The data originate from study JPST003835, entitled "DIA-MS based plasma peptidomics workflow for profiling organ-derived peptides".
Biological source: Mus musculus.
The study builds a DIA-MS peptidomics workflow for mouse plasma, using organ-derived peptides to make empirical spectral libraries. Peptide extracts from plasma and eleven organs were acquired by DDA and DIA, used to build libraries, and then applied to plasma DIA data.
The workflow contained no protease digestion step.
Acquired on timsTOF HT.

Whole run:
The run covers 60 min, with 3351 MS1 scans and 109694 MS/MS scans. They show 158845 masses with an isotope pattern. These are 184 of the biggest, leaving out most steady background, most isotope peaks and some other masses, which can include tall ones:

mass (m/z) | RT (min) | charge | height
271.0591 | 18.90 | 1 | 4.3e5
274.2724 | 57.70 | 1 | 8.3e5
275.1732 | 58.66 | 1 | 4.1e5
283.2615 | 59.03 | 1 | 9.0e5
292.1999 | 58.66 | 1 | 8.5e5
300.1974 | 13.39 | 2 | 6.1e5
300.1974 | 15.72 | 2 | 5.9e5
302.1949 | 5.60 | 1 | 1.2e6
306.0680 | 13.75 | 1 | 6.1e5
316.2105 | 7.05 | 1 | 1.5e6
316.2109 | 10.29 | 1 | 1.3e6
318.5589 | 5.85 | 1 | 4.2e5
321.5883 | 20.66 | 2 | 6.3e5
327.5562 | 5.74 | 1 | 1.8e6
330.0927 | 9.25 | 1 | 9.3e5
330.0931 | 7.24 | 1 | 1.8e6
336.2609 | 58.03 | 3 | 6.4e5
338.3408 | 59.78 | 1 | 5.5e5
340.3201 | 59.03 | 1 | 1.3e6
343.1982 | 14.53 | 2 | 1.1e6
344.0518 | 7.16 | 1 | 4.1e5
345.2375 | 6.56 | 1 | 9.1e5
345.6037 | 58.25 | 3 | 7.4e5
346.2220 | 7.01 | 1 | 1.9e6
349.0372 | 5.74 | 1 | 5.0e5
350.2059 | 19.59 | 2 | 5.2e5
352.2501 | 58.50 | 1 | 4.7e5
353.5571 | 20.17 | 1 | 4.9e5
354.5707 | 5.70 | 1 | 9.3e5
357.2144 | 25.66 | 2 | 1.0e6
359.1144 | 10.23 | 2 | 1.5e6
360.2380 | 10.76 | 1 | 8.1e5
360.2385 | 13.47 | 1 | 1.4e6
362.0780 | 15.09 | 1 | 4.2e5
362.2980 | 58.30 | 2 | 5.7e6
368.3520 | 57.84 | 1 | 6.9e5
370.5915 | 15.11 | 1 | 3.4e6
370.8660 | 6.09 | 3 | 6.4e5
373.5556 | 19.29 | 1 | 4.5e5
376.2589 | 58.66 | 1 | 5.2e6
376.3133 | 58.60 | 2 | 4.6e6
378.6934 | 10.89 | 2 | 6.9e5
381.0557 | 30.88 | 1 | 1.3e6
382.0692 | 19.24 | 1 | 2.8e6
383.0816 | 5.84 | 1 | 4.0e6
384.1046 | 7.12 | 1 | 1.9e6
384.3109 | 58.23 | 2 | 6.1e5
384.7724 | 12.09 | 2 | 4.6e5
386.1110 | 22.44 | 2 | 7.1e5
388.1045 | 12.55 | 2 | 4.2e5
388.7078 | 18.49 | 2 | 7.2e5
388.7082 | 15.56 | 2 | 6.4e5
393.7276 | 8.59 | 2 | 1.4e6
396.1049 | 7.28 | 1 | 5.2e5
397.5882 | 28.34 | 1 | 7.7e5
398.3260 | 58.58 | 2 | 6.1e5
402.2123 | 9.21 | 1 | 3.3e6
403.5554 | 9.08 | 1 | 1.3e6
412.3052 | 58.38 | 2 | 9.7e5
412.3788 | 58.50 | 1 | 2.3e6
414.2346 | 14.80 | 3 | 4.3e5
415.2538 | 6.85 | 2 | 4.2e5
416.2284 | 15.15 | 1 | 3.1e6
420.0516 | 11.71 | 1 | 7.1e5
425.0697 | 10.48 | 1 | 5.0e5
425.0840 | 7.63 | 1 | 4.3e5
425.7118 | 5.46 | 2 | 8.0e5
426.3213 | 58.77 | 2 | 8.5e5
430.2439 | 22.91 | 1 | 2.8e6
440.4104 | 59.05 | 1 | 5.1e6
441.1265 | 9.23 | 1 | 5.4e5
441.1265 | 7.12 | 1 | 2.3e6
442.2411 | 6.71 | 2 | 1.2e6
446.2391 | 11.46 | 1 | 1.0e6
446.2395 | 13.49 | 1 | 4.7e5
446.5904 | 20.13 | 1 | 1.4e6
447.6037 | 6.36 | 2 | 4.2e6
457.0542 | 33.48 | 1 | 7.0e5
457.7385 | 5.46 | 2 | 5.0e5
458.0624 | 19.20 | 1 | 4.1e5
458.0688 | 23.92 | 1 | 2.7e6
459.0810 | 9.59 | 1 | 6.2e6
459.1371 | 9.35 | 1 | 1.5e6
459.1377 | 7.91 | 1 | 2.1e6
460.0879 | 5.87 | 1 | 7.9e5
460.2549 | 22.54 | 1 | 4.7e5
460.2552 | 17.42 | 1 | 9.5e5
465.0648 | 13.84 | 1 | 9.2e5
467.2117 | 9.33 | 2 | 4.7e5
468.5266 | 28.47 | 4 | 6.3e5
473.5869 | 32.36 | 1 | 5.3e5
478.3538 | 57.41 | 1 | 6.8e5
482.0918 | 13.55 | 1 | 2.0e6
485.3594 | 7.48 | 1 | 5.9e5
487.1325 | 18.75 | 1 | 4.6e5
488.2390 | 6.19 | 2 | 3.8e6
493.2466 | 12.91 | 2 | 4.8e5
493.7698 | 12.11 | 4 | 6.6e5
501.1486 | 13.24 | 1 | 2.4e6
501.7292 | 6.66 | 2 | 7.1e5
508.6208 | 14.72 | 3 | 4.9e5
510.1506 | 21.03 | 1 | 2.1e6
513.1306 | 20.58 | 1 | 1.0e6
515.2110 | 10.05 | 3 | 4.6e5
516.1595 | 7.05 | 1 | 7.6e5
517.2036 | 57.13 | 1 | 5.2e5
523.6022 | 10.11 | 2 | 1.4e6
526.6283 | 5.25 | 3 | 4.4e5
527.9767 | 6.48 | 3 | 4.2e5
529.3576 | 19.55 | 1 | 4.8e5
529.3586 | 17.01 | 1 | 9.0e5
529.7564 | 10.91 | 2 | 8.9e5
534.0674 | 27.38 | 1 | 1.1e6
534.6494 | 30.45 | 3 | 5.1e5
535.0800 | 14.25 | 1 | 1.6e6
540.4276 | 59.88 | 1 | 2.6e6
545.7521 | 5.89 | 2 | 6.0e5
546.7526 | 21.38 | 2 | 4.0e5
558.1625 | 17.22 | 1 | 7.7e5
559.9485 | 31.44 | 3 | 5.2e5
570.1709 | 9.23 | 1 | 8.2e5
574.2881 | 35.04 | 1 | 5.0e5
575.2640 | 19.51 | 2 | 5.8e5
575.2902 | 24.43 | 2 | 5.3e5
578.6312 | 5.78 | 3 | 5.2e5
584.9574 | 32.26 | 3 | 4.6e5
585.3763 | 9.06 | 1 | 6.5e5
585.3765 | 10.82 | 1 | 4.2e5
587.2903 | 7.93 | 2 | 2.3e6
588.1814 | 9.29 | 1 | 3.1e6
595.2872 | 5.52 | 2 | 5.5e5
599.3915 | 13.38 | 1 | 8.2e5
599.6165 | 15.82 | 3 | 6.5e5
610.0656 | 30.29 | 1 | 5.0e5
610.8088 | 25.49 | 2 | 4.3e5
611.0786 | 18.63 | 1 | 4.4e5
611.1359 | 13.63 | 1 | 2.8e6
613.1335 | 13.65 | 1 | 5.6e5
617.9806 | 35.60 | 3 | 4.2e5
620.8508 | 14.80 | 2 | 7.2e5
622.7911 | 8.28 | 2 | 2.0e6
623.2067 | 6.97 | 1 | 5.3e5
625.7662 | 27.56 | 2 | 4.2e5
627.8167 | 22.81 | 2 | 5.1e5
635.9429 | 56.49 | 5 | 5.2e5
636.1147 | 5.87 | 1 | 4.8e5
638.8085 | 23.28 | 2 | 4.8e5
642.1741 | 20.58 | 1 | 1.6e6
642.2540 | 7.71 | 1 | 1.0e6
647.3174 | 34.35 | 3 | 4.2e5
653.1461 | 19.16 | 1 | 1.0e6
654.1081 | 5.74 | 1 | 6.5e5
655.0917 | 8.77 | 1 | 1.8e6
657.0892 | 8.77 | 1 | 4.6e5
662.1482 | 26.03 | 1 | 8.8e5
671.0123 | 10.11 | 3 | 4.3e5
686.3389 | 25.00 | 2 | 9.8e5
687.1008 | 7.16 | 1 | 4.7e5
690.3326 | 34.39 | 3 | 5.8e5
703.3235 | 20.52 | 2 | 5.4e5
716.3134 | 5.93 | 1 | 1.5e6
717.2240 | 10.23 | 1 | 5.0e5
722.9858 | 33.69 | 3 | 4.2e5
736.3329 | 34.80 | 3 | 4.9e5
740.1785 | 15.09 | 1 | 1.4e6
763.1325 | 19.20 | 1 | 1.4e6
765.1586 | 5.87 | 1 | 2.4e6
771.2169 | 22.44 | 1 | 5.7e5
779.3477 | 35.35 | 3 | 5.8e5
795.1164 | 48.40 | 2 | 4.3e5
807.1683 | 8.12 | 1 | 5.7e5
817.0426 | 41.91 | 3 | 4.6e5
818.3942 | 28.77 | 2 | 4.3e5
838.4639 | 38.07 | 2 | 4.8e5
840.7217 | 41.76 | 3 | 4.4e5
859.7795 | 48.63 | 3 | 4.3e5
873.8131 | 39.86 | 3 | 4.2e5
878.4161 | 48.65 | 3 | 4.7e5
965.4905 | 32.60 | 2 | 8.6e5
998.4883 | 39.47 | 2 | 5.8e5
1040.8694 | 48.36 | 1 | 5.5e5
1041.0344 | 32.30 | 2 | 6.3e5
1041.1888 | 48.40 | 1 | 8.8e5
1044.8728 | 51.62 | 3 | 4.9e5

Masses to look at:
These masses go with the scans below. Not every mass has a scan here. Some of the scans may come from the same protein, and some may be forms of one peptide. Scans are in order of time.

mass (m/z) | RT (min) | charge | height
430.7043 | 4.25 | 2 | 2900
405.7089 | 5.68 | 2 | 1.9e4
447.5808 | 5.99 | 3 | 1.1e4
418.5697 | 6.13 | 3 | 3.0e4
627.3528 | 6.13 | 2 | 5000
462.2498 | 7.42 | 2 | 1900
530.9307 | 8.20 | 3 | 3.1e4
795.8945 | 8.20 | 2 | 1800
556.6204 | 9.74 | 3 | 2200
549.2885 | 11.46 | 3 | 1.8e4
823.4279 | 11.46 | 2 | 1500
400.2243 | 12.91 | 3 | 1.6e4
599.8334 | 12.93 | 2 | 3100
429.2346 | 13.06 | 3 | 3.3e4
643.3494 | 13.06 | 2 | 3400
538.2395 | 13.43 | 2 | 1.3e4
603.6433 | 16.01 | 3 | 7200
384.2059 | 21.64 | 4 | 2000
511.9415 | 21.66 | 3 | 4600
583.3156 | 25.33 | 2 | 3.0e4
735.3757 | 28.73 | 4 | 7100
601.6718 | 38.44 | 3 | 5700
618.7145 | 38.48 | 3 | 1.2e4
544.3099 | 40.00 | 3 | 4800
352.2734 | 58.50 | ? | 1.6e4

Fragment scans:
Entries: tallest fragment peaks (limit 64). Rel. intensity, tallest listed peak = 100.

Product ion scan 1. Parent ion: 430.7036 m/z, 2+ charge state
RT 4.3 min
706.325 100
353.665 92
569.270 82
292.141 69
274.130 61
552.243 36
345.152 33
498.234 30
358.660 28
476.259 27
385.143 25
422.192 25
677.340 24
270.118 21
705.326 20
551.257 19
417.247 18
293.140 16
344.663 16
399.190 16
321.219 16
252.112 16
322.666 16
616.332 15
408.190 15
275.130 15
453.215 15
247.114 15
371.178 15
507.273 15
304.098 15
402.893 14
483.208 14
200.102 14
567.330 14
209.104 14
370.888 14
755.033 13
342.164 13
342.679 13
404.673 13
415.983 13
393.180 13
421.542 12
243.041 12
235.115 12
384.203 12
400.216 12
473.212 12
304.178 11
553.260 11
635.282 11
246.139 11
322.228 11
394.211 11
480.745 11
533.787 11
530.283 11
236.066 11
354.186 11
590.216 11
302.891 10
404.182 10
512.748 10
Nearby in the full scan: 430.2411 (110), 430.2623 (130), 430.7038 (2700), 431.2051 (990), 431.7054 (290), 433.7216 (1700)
Fragment assignments: 209.104 [int HA] | 235.115 [int PH] | 270.118 [y2+] | 274.130 [b3-H2O+] | 292.141 [b3+] | 344.663 [y6-H2O++] | 345.152 [y6-NH3++] | 353.665 [y6++] | 385.143 [y3+] | 393.180 [y7-H2O++] | 422.192 [parent-NH3++] | 476.259 [b5+] | 498.234 [y4+] | 551.257 [y5-H2O+] | 552.243 [y5-NH3+] | 569.270 [y5+] | 705.326 [b7+] | 706.325 [y6+]
Putative peptide: GPHAIDNH
Confidence: confident
Lower-ranked matches: nothing close

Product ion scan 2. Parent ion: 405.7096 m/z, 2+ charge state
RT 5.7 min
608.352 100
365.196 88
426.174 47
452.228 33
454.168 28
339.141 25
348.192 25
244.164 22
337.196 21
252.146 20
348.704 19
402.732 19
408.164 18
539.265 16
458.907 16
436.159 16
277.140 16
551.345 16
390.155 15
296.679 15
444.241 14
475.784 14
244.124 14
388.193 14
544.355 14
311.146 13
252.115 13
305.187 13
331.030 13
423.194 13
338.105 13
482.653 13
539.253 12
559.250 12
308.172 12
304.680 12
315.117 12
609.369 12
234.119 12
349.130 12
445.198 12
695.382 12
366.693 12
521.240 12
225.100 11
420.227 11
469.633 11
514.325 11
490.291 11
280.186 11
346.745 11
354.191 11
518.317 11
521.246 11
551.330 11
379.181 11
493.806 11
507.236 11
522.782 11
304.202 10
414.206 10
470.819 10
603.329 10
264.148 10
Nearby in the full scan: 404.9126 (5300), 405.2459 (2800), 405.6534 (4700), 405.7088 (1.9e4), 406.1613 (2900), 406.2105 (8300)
Fragment assignments: 244.164 [y2+] | 304.680 [y6++] | 308.172 [int GHL] | 339.141 [int SGGH] | 348.192 [y7++] | 426.174 [a5+] | 436.159 [b5-H2O+] | 454.168 [b5+] | 551.330 [y5+] | 608.352 [y6+] | 695.382 [y7+]
Putative peptide: DSGGHLPK
Confidence: fairly confident
Lower-ranked matches: nothing close

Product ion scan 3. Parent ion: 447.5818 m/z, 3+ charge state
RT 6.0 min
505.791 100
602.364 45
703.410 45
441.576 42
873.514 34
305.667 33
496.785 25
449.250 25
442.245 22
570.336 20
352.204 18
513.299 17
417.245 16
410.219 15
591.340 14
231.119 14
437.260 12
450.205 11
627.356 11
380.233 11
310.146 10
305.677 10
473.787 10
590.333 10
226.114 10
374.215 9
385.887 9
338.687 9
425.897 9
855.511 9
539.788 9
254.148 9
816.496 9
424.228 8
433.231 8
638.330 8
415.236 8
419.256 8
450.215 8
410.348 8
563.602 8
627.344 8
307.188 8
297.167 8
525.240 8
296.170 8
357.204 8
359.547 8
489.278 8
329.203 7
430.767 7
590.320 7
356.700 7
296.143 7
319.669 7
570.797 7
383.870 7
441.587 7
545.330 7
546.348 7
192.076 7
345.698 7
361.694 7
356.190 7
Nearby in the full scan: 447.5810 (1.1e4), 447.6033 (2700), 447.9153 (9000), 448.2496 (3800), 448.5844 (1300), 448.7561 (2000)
Fragment assignments: 319.669 [b6++] | 352.204 [y6++] | 417.245 [y3+] | 437.260 [y8++] | 441.576 [parent-H2O+++] | 450.205 [b4-H2O+] | 496.785 [y9-H2O++] | 505.791 [y9++] | 525.240 [b5+] | 545.330 [y4+] | 602.364 [y5+] | 627.356 [y11++] | 638.330 [b6+] | 703.410 [y6+] | 816.496 [y7+] | 855.511 [y8-H2O+] | 873.514 [y8+]
Putative peptide: SDKHGLTGKREL
Confidence: confident
Lower-ranked matches: nothing close

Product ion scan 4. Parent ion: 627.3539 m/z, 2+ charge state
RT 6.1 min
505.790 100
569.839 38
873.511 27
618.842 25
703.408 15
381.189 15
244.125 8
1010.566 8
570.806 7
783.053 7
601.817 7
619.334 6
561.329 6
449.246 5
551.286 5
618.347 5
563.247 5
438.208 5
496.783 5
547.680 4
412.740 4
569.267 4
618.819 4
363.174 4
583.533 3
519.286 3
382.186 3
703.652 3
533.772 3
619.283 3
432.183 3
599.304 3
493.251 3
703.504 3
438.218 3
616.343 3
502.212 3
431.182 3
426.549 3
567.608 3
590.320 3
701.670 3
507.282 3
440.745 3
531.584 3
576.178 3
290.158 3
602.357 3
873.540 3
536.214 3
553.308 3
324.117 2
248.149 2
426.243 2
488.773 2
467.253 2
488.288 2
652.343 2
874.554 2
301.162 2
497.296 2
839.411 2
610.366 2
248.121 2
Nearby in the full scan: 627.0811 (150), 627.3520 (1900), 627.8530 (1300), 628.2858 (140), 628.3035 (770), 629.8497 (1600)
Relative to scan 3, the neutral mass is about 87.03 Da lighter. Recurring here: that scan's y5+, y6+, y8+ and y9++. Moved by the same mass: that scan's b5+ to 438.208 (b4+ here), b6+ to 551.286 (b5+ here).
Fragment assignments: 244.125 [b2+] | 363.174 [b3-H2O+] | 381.189 [b3+] | 438.208 [b4+] | 488.773 [b9-NH3++] | 496.783 [y9-H2O++] | 505.790 [y9++] | 551.286 [b5+] | 561.329 [y10-NH3++] | 569.839 [y10++] | 602.357 [y5+] | 618.347 [parent-H2O++] | 618.842 [parent-NH3++] | 652.343 [b6+] | 703.408 [y6+] | 873.511 [y8+] | 1010.566 [y9+]
Putative peptide: DKHGLTGKREL
Confidence: confident
Lower-ranked matches: nothing close

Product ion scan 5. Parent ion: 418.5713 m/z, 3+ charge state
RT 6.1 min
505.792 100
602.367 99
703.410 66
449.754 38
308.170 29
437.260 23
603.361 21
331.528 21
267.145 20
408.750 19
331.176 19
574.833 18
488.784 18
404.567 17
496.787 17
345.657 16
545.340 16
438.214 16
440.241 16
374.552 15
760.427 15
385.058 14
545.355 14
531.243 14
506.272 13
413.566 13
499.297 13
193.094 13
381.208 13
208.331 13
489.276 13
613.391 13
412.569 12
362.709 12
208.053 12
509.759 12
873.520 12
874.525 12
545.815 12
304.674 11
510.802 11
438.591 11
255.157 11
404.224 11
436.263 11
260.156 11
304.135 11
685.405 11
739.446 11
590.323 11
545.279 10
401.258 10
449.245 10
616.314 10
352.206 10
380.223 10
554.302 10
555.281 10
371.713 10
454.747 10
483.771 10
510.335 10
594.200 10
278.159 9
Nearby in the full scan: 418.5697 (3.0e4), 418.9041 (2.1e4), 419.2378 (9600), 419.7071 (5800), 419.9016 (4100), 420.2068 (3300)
Same neutral mass as scan 4, in a different charge state and at about the same time. Shared peaks include that scan's b4+, y5+, y6+, y8+ and y9++.
Fragment assignments: 267.145 [b5-H2O++] | 308.170 [int HGL] | 352.206 [y6++] | 408.750 [y7++] | 412.569 [parent-H2O+++] | 437.260 [y8++] | 438.214 [b4+] | 496.787 [y9-H2O++] | 505.792 [y9++] | 545.340 [y4+] | 602.367 [y5+] | 685.405 [y6-H2O+] | 703.410 [y6+] | 873.520 [y8+] | 874.525 [y8+ 13C]
Putative peptide: DKHGLTGKREL
Confidence: confident
Lower-ranked matches: nothing close

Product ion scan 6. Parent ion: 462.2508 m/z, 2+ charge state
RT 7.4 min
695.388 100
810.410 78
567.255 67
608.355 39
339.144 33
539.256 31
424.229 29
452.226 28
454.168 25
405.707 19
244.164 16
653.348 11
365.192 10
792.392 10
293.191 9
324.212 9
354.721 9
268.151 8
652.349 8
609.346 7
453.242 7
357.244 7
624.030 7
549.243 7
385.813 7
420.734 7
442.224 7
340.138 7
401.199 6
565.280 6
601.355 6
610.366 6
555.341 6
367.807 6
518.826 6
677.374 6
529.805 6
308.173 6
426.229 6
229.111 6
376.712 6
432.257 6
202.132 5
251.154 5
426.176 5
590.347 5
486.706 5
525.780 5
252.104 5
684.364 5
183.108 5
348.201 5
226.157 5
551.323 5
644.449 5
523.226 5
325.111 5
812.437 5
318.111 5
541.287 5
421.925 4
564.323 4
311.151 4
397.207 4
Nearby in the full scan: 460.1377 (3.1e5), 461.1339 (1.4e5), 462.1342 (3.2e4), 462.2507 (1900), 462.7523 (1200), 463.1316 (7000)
Relative to scan 2, the neutral mass is about 113.08 Da heavier. Shared peaks include scan 2's y2+, y5+, y6+, y7+ and y7++. Moved by the same mass: scan 2's b5+ to 567.255 (b6+ here).
Fragment assignments: 226.157 [y2-H2O+] | 244.164 [y2+] | 308.173 [int GHL] | 339.144 [int SGGH] | 348.201 [y7++] | 357.244 [y3+] | 365.192 [int GGHL] | 405.707 [y8++] | 453.242 [parent-H2O++] | 539.256 [a6+] | 549.243 [b6-H2O+] | 551.323 [y5+] | 567.255 [b6+] | 608.355 [y6+] | 677.374 [y7-H2O+] | 695.388 [y7+] | 792.392 [y8-H2O+] | 810.410 [y8+]
Putative peptide: LDSGGHLPK
Confidence: confident
Lower-ranked matches: nothing close

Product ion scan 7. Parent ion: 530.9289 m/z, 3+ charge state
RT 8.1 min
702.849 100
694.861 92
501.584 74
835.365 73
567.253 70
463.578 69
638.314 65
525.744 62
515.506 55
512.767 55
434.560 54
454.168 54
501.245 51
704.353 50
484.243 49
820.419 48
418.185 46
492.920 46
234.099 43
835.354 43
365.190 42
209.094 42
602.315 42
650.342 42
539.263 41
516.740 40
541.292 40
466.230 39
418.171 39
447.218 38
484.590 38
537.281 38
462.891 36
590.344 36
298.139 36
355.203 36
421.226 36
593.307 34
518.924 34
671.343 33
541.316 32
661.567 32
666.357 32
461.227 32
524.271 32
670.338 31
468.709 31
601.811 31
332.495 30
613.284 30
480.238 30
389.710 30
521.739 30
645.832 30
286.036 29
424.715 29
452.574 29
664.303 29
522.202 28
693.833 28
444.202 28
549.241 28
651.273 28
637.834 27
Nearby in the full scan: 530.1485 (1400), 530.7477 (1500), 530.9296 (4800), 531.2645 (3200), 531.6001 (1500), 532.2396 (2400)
Fragment assignments: 298.139 [y3-H2O+] | 365.190 [int GGHL] | 454.168 [b5+] | 461.227 [b9++] | 463.578 [y13+++] | 512.767 [y9++] | 516.740 [b10-H2O++] | 524.271 [y5-NH3+] | 525.744 [b10++] | 541.292 [y5+] | 549.241 [b6-H2O+] | 567.253 [b6+] | 637.834 [y11++] | 638.314 [b12++] | 664.303 [b7+] | 666.357 [y12++] | 670.338 [y6+] | 693.833 [b13-H2O++] | 694.861 [y13++] | 702.849 [b13++]
Putative peptide: DSGGHLPKEEPKEPA
Confidence: confident
Lower-ranked matches: nothing close

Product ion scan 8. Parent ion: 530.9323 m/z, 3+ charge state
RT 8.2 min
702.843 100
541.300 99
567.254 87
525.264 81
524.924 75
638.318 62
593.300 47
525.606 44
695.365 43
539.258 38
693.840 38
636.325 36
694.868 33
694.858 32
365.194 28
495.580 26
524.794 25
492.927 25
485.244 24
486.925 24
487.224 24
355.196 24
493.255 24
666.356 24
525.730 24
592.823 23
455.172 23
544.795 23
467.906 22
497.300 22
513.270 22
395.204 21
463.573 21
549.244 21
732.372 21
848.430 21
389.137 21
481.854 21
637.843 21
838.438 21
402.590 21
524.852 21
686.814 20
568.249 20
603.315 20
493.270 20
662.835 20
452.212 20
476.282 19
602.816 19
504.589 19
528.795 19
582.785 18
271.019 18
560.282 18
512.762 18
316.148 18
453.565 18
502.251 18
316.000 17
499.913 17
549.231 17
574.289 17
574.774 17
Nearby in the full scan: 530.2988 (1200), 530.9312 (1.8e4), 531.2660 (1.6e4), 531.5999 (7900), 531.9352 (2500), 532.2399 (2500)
The same precursor as scan 7 and at about the same time. The peaks in common include scan 7's b6+, b12++, b13++, y5+, y9++, y11++, y12++ and y13++.
Fragment assignments: 316.148 [y3+] | 355.196 [int PKE] | 365.194 [int GGHL] | 452.212 [b9-H2O++] | 512.762 [y9++] | 524.924 [parent-H2O+++] | 525.264 [parent-NH3+++] | 539.258 [a6+] | 541.300 [y5+] | 549.244 [b6-H2O+] | 567.254 [b6+] | 637.843 [y11++] | 638.318 [b12++] | 666.356 [y12++] | 693.840 [b13-H2O++] | 694.858 [y13++] | 695.365 [y13++ 13C] | 702.843 [b13++]
Putative peptide: DSGGHLPKEEPKEPA
Confidence: confident
Lower-ranked matches: nothing close

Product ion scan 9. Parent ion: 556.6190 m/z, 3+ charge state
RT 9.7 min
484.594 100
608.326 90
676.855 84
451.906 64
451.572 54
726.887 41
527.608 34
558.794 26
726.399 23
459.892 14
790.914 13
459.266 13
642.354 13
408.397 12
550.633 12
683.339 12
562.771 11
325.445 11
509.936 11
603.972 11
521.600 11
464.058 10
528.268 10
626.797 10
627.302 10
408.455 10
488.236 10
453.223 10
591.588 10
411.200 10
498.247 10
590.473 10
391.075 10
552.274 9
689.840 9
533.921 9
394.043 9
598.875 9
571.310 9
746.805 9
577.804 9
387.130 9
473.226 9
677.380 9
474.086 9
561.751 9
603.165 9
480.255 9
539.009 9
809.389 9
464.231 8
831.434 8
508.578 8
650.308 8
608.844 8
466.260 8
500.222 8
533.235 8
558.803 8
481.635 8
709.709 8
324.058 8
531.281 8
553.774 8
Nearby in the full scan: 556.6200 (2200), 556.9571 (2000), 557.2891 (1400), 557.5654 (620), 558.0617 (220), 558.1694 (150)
Fragment assignments: 451.572 [y11+++] | 451.906 [y11+++ 13C] | 484.594 [y12+++] | 527.608 [y13+++] | 552.274 [b5+] | 553.774 [b10-H2O++] | 558.794 [y9++] | 562.771 [b10++] | 608.326 [y10++] | 626.797 [b11++] | 627.302 [b11++ 13C] | 676.855 [y11++] | 683.339 [b12++] | 726.399 [y12++] | 790.914 [y13++] | 831.434 [y7+]
Putative peptide: SEVHVERATDQLQR
Confidence: confident
Lower-ranked matches: nothing close

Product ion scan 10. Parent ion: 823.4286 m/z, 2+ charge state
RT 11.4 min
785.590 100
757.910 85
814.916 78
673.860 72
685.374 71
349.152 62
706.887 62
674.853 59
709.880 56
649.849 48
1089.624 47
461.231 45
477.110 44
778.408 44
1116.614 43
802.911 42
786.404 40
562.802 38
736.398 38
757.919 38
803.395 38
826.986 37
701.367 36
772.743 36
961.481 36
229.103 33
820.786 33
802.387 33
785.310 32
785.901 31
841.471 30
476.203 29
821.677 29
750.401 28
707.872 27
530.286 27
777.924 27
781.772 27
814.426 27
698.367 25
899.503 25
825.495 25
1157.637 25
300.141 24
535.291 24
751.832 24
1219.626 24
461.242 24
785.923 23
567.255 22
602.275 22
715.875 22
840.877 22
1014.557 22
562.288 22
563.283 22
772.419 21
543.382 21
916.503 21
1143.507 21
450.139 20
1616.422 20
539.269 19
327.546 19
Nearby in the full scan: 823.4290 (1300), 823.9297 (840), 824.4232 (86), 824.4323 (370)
Fragment assignments: 229.103 [b2+] | 300.141 [b3+] | 461.231 [y5+] | 539.269 [b5-H2O+] | 562.288 [y6+] | 649.849 [b11++] | 673.860 [y12++] | 685.374 [b6+] | 698.367 [b12-NH3++] | 706.887 [b12++] | 750.401 [b13++] | 757.910 [y14++] | 785.901 [b14++] | 786.404 [b14++ 13C] | 814.426 [parent-H2O++] | 814.916 [parent-NH3++] | 841.471 [b7+] | 961.481 [y9+]
Putative peptide: MPAKEKRGWTLNSAG
Confidence: confident
Lower-ranked matches: nothing close

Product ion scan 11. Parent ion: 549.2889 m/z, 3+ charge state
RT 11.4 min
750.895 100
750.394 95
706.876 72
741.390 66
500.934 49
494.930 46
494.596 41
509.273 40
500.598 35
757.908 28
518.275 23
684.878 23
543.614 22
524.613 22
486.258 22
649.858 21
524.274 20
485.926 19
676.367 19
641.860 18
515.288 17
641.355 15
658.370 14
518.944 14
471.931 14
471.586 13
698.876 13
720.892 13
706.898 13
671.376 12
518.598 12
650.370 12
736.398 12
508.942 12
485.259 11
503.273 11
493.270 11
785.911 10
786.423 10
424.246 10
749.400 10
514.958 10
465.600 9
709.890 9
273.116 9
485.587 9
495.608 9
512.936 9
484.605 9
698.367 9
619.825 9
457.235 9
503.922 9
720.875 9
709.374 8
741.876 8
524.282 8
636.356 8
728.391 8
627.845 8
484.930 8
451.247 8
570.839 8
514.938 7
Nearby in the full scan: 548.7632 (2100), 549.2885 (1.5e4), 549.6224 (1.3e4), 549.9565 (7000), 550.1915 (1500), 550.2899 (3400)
The same neutral mass as scan 10, in a different charge state and at about the same time. The peaks in common include that scan's b11++, b12++, b13++, b14++ and y14++.
Fragment assignments: 543.614 [parent-NH3+++] | 649.858 [b11++] | 698.367 [b12-NH3++] | 706.876 [b12++] | 709.374 [y13++] | 741.390 [b13-H2O++] | 741.876 [b13-NH3++] | 749.400 [y14-NH3++] | 750.394 [b13++] | 750.895 [b13++ 13C] | 757.908 [y14++] | 785.911 [b14++]
Putative peptide: MPAKEKRGWTLNSAG
Confidence: fairly confident
Lower-ranked matches: nothing close

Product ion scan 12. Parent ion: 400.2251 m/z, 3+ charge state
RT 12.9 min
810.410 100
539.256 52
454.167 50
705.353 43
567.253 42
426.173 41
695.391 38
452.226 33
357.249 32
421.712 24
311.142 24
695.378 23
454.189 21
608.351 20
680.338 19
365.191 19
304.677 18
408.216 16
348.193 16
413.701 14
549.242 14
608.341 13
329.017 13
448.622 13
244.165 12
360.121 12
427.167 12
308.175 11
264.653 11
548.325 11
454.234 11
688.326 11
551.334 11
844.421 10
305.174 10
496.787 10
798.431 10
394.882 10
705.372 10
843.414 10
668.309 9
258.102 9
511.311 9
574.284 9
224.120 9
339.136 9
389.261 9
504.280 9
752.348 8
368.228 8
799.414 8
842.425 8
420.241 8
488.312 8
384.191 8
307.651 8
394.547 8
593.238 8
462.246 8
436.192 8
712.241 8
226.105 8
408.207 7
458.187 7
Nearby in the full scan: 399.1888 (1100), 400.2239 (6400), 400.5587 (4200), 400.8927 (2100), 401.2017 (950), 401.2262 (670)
Against scan 6, the neutral mass is about 275.17 Da heavier. Shared peaks include scan 6's y2+, y3+, y5+, y6+, y7+, y7++ and y8+. Shifted by that mass: that scan's b6+ to 842.425 (b8+ here).
Fragment assignments: 244.165 [y2+] | 304.677 [y6++] | 348.193 [y7++] | 357.249 [y3+] | 365.191 [int GGHL] | 389.261 [b3+] | 394.547 [parent-NH3+++] | 394.882 [parent-NH3+++ 13C] | 421.712 [b8++] | 462.246 [y9++] | 504.280 [b4+] | 551.334 [y5+] | 574.284 [b5-NH3+] | 608.351 [y6+] | 688.326 [b7-NH3+] | 695.378 [y7+] | 705.353 [b7+] | 810.410 [y8+] | 842.425 [b8+]
Putative peptide: KFLDSGGHLPK
Confidence: confident
Lower-ranked matches: nothing close

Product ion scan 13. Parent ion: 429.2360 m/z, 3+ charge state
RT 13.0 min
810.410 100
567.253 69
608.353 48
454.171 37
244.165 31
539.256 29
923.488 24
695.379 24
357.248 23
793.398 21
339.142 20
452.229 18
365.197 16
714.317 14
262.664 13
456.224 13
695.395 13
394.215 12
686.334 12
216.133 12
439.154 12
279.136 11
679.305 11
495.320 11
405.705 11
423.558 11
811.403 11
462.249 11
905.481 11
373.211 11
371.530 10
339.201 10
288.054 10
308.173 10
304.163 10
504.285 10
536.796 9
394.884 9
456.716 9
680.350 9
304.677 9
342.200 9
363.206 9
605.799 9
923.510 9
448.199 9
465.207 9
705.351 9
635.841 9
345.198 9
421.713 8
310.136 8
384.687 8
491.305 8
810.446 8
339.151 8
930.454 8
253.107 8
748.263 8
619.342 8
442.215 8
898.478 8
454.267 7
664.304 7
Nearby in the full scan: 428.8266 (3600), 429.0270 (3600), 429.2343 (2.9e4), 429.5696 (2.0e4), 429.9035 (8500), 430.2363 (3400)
Compared with scan 12, this peptide measures about 87.03 Da heavier. Shared peaks include that scan's y2+, y3+, y6+, y6++, y7+, y8+ and y9++.
Fragment assignments: 216.133 [b2+] | 244.165 [y2+] | 304.677 [y6++] | 339.142 [int SGGH] | 357.248 [y3+] | 405.705 [y8++] | 423.558 [parent-NH3+++] | 456.224 [b9-H2O++] | 456.716 [b9-NH3++] | 462.249 [y9++] | 608.353 [y6+] | 695.379 [y7+] | 810.410 [y8+] | 905.481 [y9-H2O+] | 923.488 [y9+]
Putative peptide: SKFLDSGGHLPK
Confidence: confident
Lower-ranked matches: nothing close

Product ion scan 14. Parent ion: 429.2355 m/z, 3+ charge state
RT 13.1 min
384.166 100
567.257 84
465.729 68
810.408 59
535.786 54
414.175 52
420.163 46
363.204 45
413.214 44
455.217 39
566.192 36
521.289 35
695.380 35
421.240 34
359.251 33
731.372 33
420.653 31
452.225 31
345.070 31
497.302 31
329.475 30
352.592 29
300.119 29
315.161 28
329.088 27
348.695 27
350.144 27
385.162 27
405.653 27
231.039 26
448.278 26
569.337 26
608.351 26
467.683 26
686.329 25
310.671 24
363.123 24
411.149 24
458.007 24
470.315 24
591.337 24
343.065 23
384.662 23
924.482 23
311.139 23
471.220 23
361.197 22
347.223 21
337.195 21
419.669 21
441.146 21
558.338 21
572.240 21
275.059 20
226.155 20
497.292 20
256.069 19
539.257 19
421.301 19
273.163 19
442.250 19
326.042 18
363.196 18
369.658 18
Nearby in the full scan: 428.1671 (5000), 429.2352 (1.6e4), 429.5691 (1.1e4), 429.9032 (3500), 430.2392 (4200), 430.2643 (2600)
The same precursor as scan 13 and at about the same time. Shared peaks include scan 13's y6+, y7+ and y8+.
Fragment assignments: 226.155 [y2-H2O+] | 363.204 [b3+] | 535.786 [y10++] | 608.351 [y6+] | 695.380 [y7+] | 810.408 [y8+]
Putative peptide: SKFLDSGGHLPK
Confidence: fairly confident
Lower-ranked matches: nothing close

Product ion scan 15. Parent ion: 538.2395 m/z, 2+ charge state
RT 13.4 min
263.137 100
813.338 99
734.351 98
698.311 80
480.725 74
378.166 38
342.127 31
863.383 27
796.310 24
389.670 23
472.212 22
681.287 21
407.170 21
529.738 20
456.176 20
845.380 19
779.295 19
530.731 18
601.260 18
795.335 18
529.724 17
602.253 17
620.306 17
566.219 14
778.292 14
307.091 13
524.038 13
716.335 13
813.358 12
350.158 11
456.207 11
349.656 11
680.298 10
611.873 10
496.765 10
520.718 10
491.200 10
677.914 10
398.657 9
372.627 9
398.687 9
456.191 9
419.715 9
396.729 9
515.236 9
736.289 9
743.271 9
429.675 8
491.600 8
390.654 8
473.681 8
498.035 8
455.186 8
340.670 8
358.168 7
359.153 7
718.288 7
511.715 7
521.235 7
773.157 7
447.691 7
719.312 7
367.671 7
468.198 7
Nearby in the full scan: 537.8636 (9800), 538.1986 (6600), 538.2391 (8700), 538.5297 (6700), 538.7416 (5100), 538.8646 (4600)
Fragment assignments: 263.137 [y2+] | 342.127 [b3+] | 349.656 [b6++] | 367.671 [y6++] | 378.166 [y3+] | 398.657 [b7-NH3++] | 407.170 [b7++] | 456.176 [b4+] | 472.212 [y8-NH3++] | 480.725 [y8++] | 529.724 [parent-NH3++] | 620.306 [y5+] | 680.298 [b6-H2O+] | 681.287 [b6-NH3+] | 698.311 [b6+] | 716.335 [y6-H2O+] | 734.351 [y6+] | 795.335 [b7-H2O+] | 796.310 [b7-NH3+] | 813.338 [b7+] | 845.380 [y7-H2O+] | 863.383 [y7+]
Putative peptide: DPENKNDPF
Confidence: fairly confident
Lower-ranked matches: nothing close

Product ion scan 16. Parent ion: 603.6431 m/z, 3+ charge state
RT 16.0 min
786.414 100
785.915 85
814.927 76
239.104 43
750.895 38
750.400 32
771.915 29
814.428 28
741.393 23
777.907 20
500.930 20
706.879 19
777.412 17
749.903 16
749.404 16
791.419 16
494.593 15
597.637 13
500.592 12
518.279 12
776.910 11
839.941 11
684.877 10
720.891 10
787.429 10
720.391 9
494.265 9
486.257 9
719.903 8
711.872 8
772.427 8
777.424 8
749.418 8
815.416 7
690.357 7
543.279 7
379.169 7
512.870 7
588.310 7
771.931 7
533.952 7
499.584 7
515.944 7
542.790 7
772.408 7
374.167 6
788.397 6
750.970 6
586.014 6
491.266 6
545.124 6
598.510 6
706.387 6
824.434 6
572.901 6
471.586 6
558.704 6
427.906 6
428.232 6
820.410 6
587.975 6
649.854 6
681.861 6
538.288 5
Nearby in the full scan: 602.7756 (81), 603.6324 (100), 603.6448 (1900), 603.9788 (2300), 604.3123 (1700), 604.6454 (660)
Against scan 11, this peptide measures about 163.06 Da heavier. Shared peaks include that scan's b11++, b12++, b13++ and b14++.
Fragment assignments: 239.104 [y2+] | 428.232 [b4+] | 542.790 [b9++] | 597.637 [parent-H2O+++] | 649.854 [b11++] | 706.879 [b12++] | 741.393 [b13-H2O++] | 750.400 [b13++] | 750.895 [b13++ 13C] | 776.910 [b14-H2O++] | 777.412 [b14-NH3++] | 785.915 [b14++] | 786.414 [b14++ 13C] | 814.428 [b15++] | 824.434 [b7-NH3+]
Putative peptide: MPAKEKRGWTLNSAGY
Confidence: fairly confident
Lower-ranked matches: nothing close

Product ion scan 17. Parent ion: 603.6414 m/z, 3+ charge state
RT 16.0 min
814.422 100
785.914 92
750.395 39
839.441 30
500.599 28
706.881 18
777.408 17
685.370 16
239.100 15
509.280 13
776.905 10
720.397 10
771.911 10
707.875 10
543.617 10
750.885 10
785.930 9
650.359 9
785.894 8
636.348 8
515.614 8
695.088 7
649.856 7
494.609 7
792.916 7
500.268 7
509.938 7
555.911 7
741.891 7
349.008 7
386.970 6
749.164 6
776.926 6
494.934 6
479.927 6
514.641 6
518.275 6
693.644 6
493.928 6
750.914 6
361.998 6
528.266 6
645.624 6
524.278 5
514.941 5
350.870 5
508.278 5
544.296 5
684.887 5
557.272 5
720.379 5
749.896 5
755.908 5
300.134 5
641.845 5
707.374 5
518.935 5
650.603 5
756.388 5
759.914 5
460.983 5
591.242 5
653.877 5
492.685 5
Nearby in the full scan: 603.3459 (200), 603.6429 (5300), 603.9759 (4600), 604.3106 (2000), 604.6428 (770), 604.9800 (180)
Same precursor as scan 16 and at about the same time. Shared peaks include scan 16's b11++, b12++, b13++, b14++, b15++ and y2+.
Fragment assignments: 239.100 [y2+] | 300.134 [b3+] | 557.272 [b5+] | 649.856 [b11++] | 650.359 [b11++ 13C] | 685.370 [b6+] | 706.881 [b12++] | 741.891 [b13-NH3++] | 750.395 [b13++] | 776.905 [b14-H2O++] | 777.408 [b14-NH3++] | 785.914 [b14++] | 814.422 [b15++] | 839.441 [y15++]
Putative peptide: MPAKEKRGWTLNSAGY
Confidence: confident
Lower-ranked matches: nothing close

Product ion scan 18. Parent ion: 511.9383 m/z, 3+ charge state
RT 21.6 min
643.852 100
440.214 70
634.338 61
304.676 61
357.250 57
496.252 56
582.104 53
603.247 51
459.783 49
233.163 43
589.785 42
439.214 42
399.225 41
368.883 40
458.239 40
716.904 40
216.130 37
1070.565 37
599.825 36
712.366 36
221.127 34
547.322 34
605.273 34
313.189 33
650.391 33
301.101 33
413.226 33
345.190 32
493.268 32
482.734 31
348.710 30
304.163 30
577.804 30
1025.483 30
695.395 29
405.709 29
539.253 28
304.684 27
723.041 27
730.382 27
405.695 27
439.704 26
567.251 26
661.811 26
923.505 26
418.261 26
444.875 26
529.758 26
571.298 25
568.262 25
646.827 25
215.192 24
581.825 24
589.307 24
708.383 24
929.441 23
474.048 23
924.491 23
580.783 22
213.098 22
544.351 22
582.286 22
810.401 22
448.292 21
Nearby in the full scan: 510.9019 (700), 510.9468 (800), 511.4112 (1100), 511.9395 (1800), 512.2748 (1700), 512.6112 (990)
Compared with scan 13, the neutral mass is about 248.11 Da heavier. The peaks in common include that scan's y3+, y6++, y7+, y8+, y8++ and y9+.
Fragment assignments: 221.127 [a2+] | 304.676 [y6++] | 357.250 [y3+] | 405.709 [y8++] | 580.783 [b11-NH3++] | 599.825 [y11++] | 634.338 [y12-H2O++] | 695.395 [y7+] | 708.383 [y13-NH3++] | 810.401 [y8+] | 923.505 [y9+] | 1070.565 [y10+]
Putative peptide: TFSKFLDSGGHLPK
Confidence: confident
Lower-ranked matches: nothing close

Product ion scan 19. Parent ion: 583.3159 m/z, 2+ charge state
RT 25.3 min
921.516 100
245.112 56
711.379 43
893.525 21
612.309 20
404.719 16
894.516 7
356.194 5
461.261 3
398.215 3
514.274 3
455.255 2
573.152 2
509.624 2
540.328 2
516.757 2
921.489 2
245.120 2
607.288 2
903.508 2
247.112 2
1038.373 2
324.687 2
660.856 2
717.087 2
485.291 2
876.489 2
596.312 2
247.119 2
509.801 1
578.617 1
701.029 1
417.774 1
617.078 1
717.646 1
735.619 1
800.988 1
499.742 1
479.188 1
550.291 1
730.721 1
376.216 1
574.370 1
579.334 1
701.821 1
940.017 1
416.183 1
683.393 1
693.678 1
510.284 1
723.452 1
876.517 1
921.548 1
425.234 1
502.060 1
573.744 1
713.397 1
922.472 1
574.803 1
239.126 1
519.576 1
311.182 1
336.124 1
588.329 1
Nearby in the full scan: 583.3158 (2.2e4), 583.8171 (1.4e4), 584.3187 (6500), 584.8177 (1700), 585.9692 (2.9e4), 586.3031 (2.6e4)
Fragment assignments: 245.112 [y2+] | 311.182 [b3+] | 356.194 [b7++] | 398.215 [b4+] | 404.719 [b8++] | 455.255 [y4+] | 461.261 [b9++] | 574.803 [parent-NH3++] | 612.309 [b6+] | 711.379 [b7+] | 893.525 [a9+] | 903.508 [b9-H2O+] | 921.516 [b9+]
Putative peptide: RPGSVDVPLPE
Confidence: confident
Lower-ranked matches: nothing close

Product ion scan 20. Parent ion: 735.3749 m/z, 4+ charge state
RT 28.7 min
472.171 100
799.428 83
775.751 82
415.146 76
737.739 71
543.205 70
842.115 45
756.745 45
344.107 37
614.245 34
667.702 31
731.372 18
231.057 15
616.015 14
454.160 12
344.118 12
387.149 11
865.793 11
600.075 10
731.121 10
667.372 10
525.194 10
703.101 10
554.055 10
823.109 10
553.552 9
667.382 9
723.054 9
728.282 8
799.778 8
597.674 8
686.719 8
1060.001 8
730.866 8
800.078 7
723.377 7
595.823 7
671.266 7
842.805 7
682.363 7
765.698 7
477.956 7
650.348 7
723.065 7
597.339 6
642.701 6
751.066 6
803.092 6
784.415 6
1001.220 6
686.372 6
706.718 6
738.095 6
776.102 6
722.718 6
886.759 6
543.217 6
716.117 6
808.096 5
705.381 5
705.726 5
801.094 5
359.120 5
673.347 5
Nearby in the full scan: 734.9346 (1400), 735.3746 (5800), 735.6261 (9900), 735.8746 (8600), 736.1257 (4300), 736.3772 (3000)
Fragment assignments: no assignments
Putative peptide: no peptide assigned

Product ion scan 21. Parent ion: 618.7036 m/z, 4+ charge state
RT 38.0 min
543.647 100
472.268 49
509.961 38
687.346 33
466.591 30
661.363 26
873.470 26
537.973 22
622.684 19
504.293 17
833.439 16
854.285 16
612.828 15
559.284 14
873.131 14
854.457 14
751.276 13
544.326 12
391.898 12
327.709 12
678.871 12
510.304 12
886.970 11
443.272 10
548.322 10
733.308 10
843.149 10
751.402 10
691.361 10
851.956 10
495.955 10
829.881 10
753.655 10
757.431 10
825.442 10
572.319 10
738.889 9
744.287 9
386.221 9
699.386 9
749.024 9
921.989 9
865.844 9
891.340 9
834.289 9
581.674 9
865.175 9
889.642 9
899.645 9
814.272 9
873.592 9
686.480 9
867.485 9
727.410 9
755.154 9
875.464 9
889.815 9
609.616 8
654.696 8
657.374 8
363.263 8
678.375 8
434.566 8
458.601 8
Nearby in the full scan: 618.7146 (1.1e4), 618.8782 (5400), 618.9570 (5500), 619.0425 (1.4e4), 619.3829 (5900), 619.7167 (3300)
Fragment assignments: no assignments
Putative peptide: unassigned

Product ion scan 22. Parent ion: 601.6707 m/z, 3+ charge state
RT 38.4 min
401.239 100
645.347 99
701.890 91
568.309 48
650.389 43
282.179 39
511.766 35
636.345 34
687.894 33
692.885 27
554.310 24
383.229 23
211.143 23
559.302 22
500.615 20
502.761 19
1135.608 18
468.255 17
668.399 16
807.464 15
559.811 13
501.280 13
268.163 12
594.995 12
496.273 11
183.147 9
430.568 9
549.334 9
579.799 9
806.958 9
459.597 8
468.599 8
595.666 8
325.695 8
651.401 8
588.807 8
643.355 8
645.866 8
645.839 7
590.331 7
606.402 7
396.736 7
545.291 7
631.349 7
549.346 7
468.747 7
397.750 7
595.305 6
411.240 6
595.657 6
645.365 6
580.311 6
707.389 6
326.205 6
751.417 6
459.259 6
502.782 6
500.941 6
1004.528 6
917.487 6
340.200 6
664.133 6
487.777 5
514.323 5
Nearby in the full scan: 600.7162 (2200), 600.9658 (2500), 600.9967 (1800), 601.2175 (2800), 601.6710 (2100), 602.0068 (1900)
Fragment assignments: 211.143 [int LP] | 383.229 [y4-H2O+] | 401.239 [y4+] | 468.255 [b9++] | 502.761 [b10-H2O++] | 511.766 [b10++] | 514.323 [y5+] | 559.302 [b11-H2O++] | 568.309 [b11++] | 595.666 [parent-H2O+++] | 636.345 [b6+] | 645.347 [b13++] | 650.389 [y7-H2O+] | 668.399 [y7+] | 692.885 [b14-H2O++] | 701.890 [b14++] | 707.389 [b7+] | 806.958 [b16++] | 807.464 [b16++ 13C] | 917.487 [b9-H2O+] | 1004.528 [b10-H2O+] | 1135.608 [b11+]
Putative peptide: HLKEAGALDSLPGIPLAT
Confidence: fairly confident
Lower-ranked matches: nothing close

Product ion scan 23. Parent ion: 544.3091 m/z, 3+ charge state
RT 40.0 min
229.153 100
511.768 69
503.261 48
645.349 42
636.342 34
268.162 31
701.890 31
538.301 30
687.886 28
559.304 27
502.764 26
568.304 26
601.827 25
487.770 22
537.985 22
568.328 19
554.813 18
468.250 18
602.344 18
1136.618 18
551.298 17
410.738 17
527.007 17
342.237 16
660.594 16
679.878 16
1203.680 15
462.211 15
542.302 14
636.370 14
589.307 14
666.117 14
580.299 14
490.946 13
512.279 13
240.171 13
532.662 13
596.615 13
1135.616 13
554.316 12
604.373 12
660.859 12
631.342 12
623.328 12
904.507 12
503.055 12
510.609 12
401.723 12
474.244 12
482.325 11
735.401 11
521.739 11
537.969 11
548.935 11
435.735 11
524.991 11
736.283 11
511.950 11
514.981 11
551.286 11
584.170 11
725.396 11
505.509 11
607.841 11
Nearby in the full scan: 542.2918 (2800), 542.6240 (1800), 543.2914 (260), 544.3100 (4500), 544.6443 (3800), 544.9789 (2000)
Compared with scan 22, this peptide measures about 172.08 Da lighter. Recurring here: scan 22's b6+, b9++, b10++, b11+, b11++, b13++ and b14++. Shifted by that mass: that scan's y4+ to 229.153 (y2+ here), y5+ to 342.237 (y3+ here).
Fragment assignments: 229.153 [y2+] | 342.237 [y3+] | 410.738 [b8++] | 468.250 [b9++] | 502.764 [b10-H2O++] | 503.261 [b10-NH3++] | 511.768 [b10++] | 538.301 [parent-H2O+++] | 559.304 [b11-H2O++] | 568.304 [b11++] | 607.841 [b12-H2O++] | 636.342 [b6+] | 645.349 [b13++] | 701.890 [b14++] | 1135.616 [b11+] | 1136.618 [b11+ 13C]
Putative peptide: HLKEAGALDSLPGIPL
Confidence: fairly confident
Lower-ranked matches: nothing close

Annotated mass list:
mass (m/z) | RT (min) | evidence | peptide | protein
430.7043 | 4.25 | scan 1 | GPHAIDNH | Gal
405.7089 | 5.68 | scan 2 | DSGGHLPK | Pdia2
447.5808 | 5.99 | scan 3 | SDKHGLTGKREL | Gal
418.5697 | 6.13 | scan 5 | DKHGLTGKREL | Gal
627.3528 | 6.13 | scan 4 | DKHGLTGKREL | Gal
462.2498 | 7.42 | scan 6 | LDSGGHLPK | Pdia2
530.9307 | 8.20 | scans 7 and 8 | DSGGHLPKEEPKEPA | Pdia2
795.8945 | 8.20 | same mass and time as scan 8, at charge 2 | DSGGHLPKEEPKEPA | Pdia2
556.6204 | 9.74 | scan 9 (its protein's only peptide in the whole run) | SEVHVERATDQLQR | Stx12 (rests on one peptide)
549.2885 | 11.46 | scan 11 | MPAKEKRGWTLNSAG | Gal
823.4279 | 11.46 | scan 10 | MPAKEKRGWTLNSAG | Gal
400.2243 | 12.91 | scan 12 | KFLDSGGHLPK | Pdia2
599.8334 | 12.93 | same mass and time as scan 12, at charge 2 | KFLDSGGHLPK | Pdia2
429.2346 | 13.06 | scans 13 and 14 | SKFLDSGGHLPK | Pdia2
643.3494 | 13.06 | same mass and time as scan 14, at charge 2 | SKFLDSGGHLPK | Pdia2
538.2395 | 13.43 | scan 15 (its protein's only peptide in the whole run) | DPENKNDPF | Fxyd3 (rests on one peptide)
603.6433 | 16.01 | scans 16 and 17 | MPAKEKRGWTLNSAGY | Gal
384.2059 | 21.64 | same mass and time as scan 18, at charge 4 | TFSKFLDSGGHLPK | Pdia2
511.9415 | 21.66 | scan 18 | TFSKFLDSGGHLPK | Pdia2
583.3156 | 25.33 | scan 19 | RPGSVDVPLPE | Gal
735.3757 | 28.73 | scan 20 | unassigned | -
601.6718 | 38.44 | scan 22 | HLKEAGALDSLPGIPLAT | Gal
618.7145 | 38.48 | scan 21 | unassigned | -
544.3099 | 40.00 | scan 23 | HLKEAGALDSLPGIPL | Gal
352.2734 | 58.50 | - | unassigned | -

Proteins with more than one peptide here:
- Scans 1, 3, 4, 5, 10, 11, 16, 17, 19, 22 and 23: 8 peptides of Galanin peptides (Gal, P47212). These scans cover residues 26-41, 44-51, 55-66, 74-84 and 99-116 of its 124 residues.
- Scans 2, 6, 7, 8, 12, 13, 14 and 18: 6 peptides of Protein disulfide-isomerase A2 (Pdia2, D3Z6P0). These scans cover residues 489-509 of its 527 residues.